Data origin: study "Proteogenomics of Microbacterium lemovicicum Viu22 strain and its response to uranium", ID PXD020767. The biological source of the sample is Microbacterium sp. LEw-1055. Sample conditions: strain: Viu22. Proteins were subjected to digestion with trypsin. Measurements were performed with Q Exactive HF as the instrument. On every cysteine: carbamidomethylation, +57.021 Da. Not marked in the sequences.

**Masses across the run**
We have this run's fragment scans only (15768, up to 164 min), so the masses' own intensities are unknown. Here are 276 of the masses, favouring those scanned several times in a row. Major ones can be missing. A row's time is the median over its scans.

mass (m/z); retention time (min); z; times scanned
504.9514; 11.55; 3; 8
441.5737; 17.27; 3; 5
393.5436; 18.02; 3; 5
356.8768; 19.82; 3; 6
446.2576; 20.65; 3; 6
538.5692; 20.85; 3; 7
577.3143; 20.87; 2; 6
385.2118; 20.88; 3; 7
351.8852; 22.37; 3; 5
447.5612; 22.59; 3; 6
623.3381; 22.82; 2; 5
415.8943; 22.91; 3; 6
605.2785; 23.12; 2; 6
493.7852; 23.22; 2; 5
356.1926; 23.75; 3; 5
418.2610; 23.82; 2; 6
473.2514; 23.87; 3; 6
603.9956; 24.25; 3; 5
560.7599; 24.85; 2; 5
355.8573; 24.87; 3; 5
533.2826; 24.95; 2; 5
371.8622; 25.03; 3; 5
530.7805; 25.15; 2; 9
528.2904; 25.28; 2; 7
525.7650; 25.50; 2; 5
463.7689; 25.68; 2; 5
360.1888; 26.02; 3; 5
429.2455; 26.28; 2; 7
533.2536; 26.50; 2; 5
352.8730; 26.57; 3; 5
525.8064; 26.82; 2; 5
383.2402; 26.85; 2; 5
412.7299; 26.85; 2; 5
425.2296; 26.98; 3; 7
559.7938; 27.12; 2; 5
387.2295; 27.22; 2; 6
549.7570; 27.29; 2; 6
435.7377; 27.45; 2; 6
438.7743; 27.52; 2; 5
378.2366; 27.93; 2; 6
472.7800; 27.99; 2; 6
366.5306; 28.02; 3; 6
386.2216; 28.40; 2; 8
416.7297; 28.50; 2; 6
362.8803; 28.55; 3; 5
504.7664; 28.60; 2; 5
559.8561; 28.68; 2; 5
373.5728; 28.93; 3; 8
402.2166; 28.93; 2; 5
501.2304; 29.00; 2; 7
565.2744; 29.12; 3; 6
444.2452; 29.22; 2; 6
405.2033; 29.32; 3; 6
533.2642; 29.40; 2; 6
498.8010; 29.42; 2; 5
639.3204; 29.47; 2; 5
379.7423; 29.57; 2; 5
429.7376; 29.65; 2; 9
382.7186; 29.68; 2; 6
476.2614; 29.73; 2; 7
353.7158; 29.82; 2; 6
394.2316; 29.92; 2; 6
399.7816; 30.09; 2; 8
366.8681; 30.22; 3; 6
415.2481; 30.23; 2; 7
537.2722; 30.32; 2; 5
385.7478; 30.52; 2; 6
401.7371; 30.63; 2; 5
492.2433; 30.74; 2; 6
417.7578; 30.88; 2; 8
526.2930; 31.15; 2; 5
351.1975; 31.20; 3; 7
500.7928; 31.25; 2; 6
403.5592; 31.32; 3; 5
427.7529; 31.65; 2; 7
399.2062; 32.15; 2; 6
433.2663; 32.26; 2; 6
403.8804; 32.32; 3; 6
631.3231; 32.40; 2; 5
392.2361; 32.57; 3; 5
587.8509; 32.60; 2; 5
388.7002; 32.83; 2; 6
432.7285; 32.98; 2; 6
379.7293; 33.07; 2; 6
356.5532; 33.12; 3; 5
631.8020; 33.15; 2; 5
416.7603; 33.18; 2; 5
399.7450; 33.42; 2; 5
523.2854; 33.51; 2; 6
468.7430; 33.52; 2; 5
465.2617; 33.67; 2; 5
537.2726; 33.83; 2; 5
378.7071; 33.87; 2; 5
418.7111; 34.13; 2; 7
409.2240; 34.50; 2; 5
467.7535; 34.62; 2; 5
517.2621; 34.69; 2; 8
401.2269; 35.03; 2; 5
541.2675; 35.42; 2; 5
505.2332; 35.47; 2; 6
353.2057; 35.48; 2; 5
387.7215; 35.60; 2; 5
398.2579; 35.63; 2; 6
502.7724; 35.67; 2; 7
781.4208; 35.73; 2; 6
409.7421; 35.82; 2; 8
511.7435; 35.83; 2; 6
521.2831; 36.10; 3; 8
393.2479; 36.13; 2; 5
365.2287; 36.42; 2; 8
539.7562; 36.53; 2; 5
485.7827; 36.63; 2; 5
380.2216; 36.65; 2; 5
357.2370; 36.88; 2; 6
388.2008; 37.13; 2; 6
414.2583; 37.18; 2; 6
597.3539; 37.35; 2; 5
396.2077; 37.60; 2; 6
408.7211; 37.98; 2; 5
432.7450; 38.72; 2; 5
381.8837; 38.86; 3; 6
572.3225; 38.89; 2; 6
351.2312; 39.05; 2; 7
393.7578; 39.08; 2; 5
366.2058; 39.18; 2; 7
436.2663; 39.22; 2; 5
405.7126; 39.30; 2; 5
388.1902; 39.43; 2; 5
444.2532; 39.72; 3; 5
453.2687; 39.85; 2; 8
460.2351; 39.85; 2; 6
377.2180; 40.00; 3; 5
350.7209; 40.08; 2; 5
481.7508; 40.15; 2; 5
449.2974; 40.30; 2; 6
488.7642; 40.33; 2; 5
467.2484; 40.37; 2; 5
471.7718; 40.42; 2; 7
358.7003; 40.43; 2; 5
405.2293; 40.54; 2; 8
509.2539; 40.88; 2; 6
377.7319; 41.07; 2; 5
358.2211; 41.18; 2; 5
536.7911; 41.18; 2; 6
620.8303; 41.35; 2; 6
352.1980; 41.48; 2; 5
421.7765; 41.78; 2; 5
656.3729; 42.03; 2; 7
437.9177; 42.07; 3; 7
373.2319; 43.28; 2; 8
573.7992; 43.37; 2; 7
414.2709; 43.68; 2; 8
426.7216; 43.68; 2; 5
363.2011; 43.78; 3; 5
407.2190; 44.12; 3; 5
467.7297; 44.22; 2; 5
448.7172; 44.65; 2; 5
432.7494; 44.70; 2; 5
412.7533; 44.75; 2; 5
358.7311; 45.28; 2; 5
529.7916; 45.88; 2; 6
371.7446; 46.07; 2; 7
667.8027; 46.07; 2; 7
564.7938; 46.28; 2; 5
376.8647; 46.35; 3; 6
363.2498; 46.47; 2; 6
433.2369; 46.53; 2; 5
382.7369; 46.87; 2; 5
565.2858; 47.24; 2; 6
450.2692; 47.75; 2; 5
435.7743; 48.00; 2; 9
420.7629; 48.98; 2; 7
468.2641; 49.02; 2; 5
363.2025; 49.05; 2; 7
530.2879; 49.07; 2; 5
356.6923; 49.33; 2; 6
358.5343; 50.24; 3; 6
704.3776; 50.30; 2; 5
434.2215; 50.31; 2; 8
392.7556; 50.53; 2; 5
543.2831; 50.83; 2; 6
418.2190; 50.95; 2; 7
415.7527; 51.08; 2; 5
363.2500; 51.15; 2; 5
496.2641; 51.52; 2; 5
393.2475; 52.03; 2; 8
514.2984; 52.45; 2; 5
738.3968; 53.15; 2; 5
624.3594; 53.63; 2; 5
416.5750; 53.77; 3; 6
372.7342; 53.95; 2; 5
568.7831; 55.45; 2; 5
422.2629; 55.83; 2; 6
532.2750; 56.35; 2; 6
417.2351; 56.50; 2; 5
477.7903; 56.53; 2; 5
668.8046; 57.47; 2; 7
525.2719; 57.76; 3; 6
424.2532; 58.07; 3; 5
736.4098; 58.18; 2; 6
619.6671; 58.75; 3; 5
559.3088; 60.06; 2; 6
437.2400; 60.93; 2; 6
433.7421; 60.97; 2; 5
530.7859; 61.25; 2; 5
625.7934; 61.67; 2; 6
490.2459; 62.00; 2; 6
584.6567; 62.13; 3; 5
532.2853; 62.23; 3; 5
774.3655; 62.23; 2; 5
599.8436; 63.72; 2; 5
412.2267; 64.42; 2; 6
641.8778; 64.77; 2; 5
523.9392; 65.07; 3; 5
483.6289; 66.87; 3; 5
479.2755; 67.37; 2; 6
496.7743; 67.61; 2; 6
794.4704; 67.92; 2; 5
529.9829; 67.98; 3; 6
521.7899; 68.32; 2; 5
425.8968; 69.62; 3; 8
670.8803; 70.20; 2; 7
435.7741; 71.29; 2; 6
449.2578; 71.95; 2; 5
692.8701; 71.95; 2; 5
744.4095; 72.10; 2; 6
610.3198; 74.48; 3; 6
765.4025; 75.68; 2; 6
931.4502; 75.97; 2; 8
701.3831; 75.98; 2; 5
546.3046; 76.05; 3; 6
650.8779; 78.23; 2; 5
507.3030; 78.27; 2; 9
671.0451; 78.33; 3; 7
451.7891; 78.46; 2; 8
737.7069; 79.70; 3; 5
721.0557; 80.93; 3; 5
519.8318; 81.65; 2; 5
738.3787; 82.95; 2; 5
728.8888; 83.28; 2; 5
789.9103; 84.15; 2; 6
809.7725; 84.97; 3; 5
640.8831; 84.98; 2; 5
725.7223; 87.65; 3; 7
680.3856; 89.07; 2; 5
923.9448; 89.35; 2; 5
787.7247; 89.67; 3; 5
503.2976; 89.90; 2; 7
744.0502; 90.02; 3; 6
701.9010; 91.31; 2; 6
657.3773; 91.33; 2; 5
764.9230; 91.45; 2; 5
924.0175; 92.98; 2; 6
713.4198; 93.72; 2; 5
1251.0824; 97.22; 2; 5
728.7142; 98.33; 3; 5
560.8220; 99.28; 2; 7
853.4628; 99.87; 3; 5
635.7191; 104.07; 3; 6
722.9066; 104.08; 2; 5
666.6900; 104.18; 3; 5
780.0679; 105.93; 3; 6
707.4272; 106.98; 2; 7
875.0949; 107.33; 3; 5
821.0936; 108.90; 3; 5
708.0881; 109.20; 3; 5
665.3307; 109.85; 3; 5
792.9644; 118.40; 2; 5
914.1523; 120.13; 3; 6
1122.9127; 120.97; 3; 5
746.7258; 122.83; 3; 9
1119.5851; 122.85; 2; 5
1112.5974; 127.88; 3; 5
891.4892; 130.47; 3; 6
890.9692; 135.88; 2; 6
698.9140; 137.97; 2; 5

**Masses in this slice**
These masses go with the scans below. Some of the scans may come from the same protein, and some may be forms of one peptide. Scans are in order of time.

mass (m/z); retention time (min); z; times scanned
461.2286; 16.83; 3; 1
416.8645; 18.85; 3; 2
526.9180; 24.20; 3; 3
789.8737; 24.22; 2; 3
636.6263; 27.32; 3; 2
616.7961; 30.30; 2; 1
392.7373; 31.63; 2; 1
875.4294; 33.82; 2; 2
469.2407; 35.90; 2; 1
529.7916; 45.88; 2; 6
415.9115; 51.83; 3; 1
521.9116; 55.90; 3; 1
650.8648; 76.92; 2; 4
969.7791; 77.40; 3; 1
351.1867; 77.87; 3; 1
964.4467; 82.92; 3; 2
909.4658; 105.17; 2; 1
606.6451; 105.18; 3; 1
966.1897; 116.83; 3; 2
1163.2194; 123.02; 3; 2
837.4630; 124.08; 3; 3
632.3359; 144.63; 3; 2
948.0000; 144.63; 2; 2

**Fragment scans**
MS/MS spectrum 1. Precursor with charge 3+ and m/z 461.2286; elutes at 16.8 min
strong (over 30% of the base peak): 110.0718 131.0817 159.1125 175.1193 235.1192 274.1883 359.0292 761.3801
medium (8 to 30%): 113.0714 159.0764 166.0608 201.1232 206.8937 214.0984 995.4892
Best hit: ASVEPHEQTEVR 90%
Labelled peaks: 110.07 (Imm-H), 235.12 (internal PH), 761.38 (y6), 274.19 (y2), 175.12 (y1), 131.08 (a2), 159.08 (b2), 995.49 (y8)

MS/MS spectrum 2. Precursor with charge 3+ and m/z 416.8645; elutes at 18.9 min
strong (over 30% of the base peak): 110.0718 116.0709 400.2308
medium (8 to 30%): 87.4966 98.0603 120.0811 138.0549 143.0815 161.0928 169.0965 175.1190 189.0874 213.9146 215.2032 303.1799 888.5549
Best hit: STAM(+15.99)GFTHPAGR 90%
Labelled peaks: 400.23 (y4), 110.07 (Imm-H), 303.18 (y3), 120.08 (Imm-F), 175.12 (y1), 189.09 (b2), 161.09 (a2), 169.10 (internal PA)

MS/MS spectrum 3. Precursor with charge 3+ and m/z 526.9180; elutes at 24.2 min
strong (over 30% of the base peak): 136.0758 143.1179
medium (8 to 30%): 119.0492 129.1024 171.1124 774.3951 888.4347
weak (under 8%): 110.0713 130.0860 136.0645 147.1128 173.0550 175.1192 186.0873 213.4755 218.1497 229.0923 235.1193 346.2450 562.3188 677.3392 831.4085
Best hit: GLYGDGQGGPDTDKAK 99%
Labelled peaks: 136.08 (Imm-Y), 143.12 (a2), 129.10 (y1-H2O), 888.43 (y9), 774.40 (y7), 171.11 (b2), 147.11 (y1), 218.15 (y2), 346.25 (y3), 130.09 (y1-NH3), 186.09 (internal GQ), 173.06 (internal GD), 677.34 (y6), 562.32 (y5), 831.41 (y8)

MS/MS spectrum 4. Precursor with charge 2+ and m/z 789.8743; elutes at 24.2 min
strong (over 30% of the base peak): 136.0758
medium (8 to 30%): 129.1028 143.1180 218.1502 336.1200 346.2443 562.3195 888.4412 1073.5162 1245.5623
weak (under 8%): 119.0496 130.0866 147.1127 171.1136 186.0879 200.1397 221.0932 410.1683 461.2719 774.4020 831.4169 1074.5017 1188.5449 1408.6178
The same neutral mass as scan 3, at another charge and at about the same time. The peaks in common include that scan's b2, y1, y2, y3, y5, y7, y8 and y9.
Best hit: GLYGDGQGGPDTDKAK 99%
Labelled peaks: 136.08 (Imm-Y), 143.12 (a2), 888.44 (y9), 129.10 (y1-H2O), 218.15 (y2), 1073.52 (y11), 346.24 (y3), 562.32 (y5), 1245.56 (y13), 336.12 (internal YGD), 831.42 (y8), 147.11 (y1), 774.40 (y7), 130.09 (y1-NH3), 221.09 (internal YG), 171.11 (b2), 200.14 (y2-H2O), 186.09 (internal GQ), 1408.62 (y14), 461.27 (y4), 1188.54 (y12)

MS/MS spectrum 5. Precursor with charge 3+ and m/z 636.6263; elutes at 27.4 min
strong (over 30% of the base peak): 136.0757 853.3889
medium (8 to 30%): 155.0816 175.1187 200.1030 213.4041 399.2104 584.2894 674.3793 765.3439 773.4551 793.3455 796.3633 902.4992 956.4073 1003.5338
Best hit: YRDGDSVYVGPDGQSHR 90%
Labelled peaks: 136.08 (Imm-Y), 853.39 (y8), 584.29 (y5), 793.35 (b7), 155.08 (internal GP), 956.41 (b8), 175.12 (y1), 796.36 (y7), 399.21 (y3)
Looks chimeric with: AGAATEVELKER, 2+, precursor 637.34. Ions: 200.10 (b3), 674.38 (y5), 773.46 (y6), 1003.53 (y8)

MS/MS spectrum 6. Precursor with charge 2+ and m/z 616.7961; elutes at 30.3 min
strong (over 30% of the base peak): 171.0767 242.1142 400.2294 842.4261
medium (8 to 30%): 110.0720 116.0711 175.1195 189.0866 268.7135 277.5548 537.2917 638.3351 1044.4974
Against scan 2, the neutral mass is about 15.99 Da lighter. The peaks in common include that scan's b2, y1 and y4.
Best hit: STAMGFTHPAGR 99%
Labelled peaks: 242.11 (b3-H2O), 171.08 (b2-H2O), 400.23 (y4), 842.43 (y8), 537.29 (y5), 1044.50 (y10), 175.12 (y1), 638.34 (y6), 189.09 (b2), 110.07 (Imm-H)

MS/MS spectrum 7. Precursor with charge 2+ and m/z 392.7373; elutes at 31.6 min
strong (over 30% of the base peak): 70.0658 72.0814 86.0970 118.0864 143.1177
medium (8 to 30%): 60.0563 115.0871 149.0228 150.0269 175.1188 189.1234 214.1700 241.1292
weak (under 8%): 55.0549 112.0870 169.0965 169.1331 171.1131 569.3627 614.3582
Best hit: GLTRPAAV 85%
Labelled peaks: 143.12 (a2), 86.10 (Imm-L/I), 72.08 (Imm-V), 70.07 (Imm-P), 118.09 (y1), 189.12 (y2), 171.11 (b2), 614.36 (y6), 112.09 (Imm-R-NH3), 169.10 (internal PA)

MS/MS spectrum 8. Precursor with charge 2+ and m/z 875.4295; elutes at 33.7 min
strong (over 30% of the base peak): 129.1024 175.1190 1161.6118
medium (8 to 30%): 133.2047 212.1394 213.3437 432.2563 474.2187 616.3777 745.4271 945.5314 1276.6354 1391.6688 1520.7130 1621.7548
Best hit: KTEDDSESIEALKER 99%
From: dUTPase (NS220_14760, A0A147F597, Microbacterium testaceum)
Labelled peaks: 175.12 (y1), 1161.61 (y10), 945.53 (y8), 1520.71 (y13), 1276.64 (y11), 616.38 (y5), 745.43 (y6), 1621.75 (y14), 1391.67 (y12), 432.26 (y3), 474.22 (b4), 212.14 (b2-H2O)

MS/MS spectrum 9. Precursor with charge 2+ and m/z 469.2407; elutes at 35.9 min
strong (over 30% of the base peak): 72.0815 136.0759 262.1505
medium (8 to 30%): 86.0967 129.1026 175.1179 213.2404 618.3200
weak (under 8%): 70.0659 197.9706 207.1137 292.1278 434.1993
Best hit: VGYAIGDSR 99%
Labelled peaks: 136.08 (Imm-Y), 262.15 (y2), 72.08 (Imm-V), 86.10 (Imm-L/I), 175.12 (y1), 618.32 (y6), 129.10 (a2), 434.20 (y4), 292.13 (internal GYA)

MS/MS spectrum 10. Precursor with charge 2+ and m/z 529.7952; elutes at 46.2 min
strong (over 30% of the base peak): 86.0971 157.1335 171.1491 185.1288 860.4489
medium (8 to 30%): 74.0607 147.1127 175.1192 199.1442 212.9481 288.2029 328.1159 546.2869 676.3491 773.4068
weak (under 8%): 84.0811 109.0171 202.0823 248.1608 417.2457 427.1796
Best hit: VVSNIEEIR 99%
From: Glutamine--fructose-6-phosphate aminotransferase [isomerizing] (glmS_1, A0A4Y3QIX3, Microbacterium testaceum)
Labelled peaks: 171.15 (a2), 86.10 (Imm-L/I), 860.45 (y7), 199.14 (b2), 288.20 (y2), 175.12 (y1), 546.29 (y4), 202.08 (internal SN), 417.25 (y3)

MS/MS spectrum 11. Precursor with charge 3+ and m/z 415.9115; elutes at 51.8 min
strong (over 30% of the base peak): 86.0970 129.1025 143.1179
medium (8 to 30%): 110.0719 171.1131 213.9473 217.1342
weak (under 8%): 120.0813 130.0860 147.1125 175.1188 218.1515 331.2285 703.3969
Best hit: GLPFKTEAAIAK 90%
Labelled peaks: 86.10 (Imm-L/I), 143.12 (a2), 129.10 (y1-H2O), 171.11 (b2), 120.08 (Imm-F), 130.09 (y1-NH3), 147.11 (y1), 218.15 (y2), 703.40 (y7), 331.23 (y3)

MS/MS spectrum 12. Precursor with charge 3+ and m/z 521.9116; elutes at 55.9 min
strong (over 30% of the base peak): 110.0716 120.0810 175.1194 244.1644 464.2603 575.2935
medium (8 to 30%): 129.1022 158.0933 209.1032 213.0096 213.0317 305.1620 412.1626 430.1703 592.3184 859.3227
Best hit: EYHAADGDLQAAFR 90%
Labelled peaks: 464.26 (y4), 110.07 (Imm-H), 175.12 (y1), 120.08 (Imm-F), 575.29 (y5-NH3), 430.17 (b3), 305.16 (y2-NH3), 592.32 (y5), 158.09 (y1-NH3), 859.32 (b8), 412.16 (b3-H2O), 209.10 (internal HA)

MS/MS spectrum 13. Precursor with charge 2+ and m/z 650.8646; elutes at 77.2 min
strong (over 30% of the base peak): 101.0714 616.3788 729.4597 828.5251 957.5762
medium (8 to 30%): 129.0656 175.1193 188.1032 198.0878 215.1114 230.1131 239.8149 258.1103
Best hit: NTQEVIGLALSR 90%
From: Glycerol kinase (glpK, A0A147EXN0, Microbacterium testaceum)
Labelled peaks: 616.38 (y6), 729.46 (y7), 957.58 (y9), 101.07 (Imm-Q), 828.53 (y8), 188.10 (a2), 175.12 (y1), 230.11 (internal TQ), 258.11 (internal QE), 198.09 (b2-H2O)

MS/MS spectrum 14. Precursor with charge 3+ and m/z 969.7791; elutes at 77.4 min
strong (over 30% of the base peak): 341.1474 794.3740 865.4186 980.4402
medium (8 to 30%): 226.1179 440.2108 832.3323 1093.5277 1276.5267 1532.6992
Best hit: YNGM(+15.99)NHVESVEVPQDVLDAGYAEQAR 60%
Labelled peaks: 341.15 (internal PQD), 980.44 (y9), 794.37 (y7), 865.42 (y8), 226.12 (internal PQ), 440.21 (internal VPQD), 1093.53 (y10), 1276.53 (b11), 832.33 (b7)

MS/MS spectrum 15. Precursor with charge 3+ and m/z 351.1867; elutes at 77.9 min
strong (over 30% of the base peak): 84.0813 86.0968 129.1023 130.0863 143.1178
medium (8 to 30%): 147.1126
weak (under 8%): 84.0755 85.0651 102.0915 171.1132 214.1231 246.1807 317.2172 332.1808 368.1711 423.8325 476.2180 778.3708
Best hit: KDADAAYAVK 90%
Labelled peaks: 84.08 (Imm-K-NH3), 129.10 (y1-H2O), 130.09 (y1-NH3), 147.11 (y1), 368.17 (b7++), 317.22 (y3), 246.18 (y2)

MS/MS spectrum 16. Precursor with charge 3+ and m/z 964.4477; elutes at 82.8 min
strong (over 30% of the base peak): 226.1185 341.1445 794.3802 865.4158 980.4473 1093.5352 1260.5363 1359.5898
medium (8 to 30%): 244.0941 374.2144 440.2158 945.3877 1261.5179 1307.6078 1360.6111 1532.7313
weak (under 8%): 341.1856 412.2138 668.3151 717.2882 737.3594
Best hit: YNGMNHVESVEVPQDVLDAGYAEQAR 90%
Labelled peaks: 341.14 (internal PQD), 865.42 (y8), 980.45 (y9), 1093.54 (y10), 794.38 (y7), 226.12 (internal PQ), 1260.54 (b11), 1359.59 (b12), 440.22 (internal VPQD), 1532.73 (y14), 1307.61 (y12), 374.21 (y3), 244.09 (internal QD), 945.39 (b8), 737.36 (y6), 717.29 (b6)

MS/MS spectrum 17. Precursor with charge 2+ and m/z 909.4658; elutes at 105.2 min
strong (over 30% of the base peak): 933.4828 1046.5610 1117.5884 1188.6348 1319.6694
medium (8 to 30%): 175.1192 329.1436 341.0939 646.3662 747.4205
Best hit: AAADAVMAAIGETPGAFVR 99%
Labelled peaks: 933.48 (y9), 1188.63 (y12), 1319.67 (y13), 1046.56 (y10), 1117.59 (y11), 329.14 (b4), 646.37 (y6), 747.42 (y7), 175.12 (y1)

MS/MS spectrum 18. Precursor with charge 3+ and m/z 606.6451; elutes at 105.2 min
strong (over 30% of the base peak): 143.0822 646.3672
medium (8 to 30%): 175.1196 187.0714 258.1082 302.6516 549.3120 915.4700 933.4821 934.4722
Same neutral mass as scan 17, in a different charge state and at about the same time. Recurring here: that scan's y1, y6 and y9.
Best hit: AAADAVMAAIGETPGAFVR 90%
Labelled peaks: 646.37 (y6), 143.08 (b2), 175.12 (y1), 187.07 (internal AD), 933.48 (y9), 549.31 (y5), 258.11 (internal AAD), 915.47 (y9-H2O)

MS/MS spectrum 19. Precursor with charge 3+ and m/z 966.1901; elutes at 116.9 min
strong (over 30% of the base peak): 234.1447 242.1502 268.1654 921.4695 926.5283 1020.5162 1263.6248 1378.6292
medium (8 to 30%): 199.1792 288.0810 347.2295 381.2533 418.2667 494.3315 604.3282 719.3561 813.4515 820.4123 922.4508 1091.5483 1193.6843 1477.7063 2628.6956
Best hit: AKIGDSIQLPAVLLVDGDAVTTDADALSK 99%
Labelled peaks: 921.47 (y9), 1378.63 (y14), 268.17 (internal PAV), 234.14 (y2), 1020.52 (y10), 242.15 (internal IQ), 1263.62 (y13), 926.53 (b9), 820.41 (y8), 1193.68 (b12), 494.33 (internal PAVLL), 813.45 (b8), 418.27 (y4), 1477.71 (y15), 288.08 (internal DGD), 604.33 (y6), 347.23 (y3), 719.36 (y7), 1091.55 (y11)

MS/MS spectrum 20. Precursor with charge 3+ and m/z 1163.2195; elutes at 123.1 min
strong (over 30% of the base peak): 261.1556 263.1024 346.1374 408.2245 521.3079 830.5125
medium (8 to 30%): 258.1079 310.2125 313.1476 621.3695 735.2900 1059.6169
Best hit: DFTQEGGPQSFIYDASQHYQEAGTPLVIFGGK 60%
Labelled peaks: 408.22 (y4), 830.51 (y8), 261.16 (y3), 521.31 (y5), 263.10 (b2), 346.14 (b3-H2O), 1059.62 (y11), 258.11 (internal QE), 310.21 (internal PLV), 735.29 (b7), 313.15 (internal PQS)

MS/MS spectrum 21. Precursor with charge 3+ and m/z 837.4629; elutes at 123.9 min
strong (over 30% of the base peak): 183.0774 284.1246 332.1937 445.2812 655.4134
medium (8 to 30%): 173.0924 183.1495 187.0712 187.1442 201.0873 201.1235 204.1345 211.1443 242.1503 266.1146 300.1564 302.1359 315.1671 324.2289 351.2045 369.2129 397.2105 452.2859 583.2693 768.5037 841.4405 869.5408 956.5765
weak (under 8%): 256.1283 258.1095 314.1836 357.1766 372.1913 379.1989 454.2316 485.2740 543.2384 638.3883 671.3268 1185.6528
Best hit: EATIGEIQDKVAADLSTLPLLQGK 90%
Labelled peaks: 655.41 (y6), 284.12 (b3-H2O), 332.19 (y3), 183.08 (b2-H2O), 445.28 (y4), 211.14 (internal LP), 173.09 (a2), 302.14 (b3), 397.21 (b4-H2O), 204.13 (y2), 324.23 (internal LPL), 956.58 (y9), 201.09 (b2), 315.17 (y3-NH3), 452.29 (internal PLLQ), 869.54 (y8), 183.15 (internal LP-CO), 187.07 (internal GE), 583.27 (b6-H2O), 768.50 (y7), 242.15 (internal IQ), 201.12 (internal LS), 300.16 (internal IGE), 314.18 (y3-H2O), 258.11 (internal AAD), 357.18 (internal IQD), 638.39 (y6-NH3), 454.23 (b5-H2O), 485.27 (internal IQDK), 372.19 (internal QDK)

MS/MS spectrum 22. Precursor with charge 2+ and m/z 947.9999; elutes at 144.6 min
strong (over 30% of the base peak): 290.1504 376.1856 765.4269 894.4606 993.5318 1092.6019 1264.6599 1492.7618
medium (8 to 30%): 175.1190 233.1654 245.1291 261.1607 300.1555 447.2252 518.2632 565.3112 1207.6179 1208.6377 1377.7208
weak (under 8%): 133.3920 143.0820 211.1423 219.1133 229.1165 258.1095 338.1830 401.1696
Best hit: AAFLDLGDVVESLGGLYR 99%
Labelled peaks: 1264.66 (y12), 290.15 (b3), 993.53 (y9), 376.19 (internal FLD), 1492.76 (y14), 765.43 (y7), 1092.60 (y10), 894.46 (y8), 175.12 (y1), 1377.72 (y13), 565.31 (y5), 1207.62 (y11), 518.26 (b5), 233.17 (internal FL-CO), 261.16 (internal FL), 447.23 (internal AFLD), 338.18 (y2), 229.12 (internal LD), 143.08 (b2), 401.17 (internal DLGD), 219.11 (internal AF)

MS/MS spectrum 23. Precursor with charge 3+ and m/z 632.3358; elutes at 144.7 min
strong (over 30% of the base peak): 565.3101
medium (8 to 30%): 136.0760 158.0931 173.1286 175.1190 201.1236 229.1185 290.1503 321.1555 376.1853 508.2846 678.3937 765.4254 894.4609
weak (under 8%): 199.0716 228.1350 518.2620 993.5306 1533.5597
The same neutral mass as scan 22, in a different charge state and at about the same time. Shared peaks include scan 22's b3, b5, y1, y5, y7, y8 and y9.
Best hit: AAFLDLGDVVESLGGLYR 99%
Labelled peaks: 565.31 (y5), 765.43 (y7), 290.15 (b3), 136.08 (Imm-Y), 894.46 (y8), 175.12 (y1), 201.12 (internal SL), 508.28 (y4), 229.12 (internal LD), 321.16 (y2-NH3), 173.13 (internal SL-CO), 376.19 (internal FLD), 678.39 (y6), 158.09 (y1-NH3), 228.14 (internal LGG), 993.53 (y9), 518.26 (b5)

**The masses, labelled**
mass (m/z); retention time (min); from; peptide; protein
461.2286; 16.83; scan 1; ASVEPHEQTEVR; -
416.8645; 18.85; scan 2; STAM(+15.99)GFTHPAGR; -
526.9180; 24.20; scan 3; GLYGDGQGGPDTDKAK; -
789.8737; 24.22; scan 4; GLYGDGQGGPDTDKAK; -
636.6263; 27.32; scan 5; YRDGDSVYVGPDGQSHR; -
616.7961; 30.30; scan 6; STAMGFTHPAGR; -
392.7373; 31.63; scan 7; GLTRPAAV; -
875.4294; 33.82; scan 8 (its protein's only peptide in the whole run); KTEDDSESIEALKER; dUTPase (A0A147F597) (rests on one peptide)
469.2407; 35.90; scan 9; VGYAIGDSR; -
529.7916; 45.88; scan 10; VVSNIEEIR; Glutamine--fructose-6-phosphate aminotransferase [isomerizing] (A0A4Y3QIX3)
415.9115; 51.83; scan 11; GLPFKTEAAIAK; -
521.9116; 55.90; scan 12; EYHAADGDLQAAFR; -
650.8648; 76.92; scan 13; NTQEVIGLALSR; glpK
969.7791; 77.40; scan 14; YNGM(+15.99)NHVESVEVPQDVLDAGYAEQAR (uncertain); -
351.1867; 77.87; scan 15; KDADAAYAVK; -
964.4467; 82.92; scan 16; YNGMNHVESVEVPQDVLDAGYAEQAR; -
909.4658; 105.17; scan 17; AAADAVMAAIGETPGAFVR; -
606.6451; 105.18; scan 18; AAADAVMAAIGETPGAFVR; -
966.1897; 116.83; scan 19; AKIGDSIQLPAVLLVDGDAVTTDADALSK; -
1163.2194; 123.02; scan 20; DFTQEGGPQSFIYDASQHYQEAGTPLVIFGGK (uncertain); -
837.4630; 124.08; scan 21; EATIGEIQDKVAADLSTLPLLQGK; -
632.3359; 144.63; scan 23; AAFLDLGDVVESLGGLYR; -
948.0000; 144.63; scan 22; AAFLDLGDVVESLGGLYR; -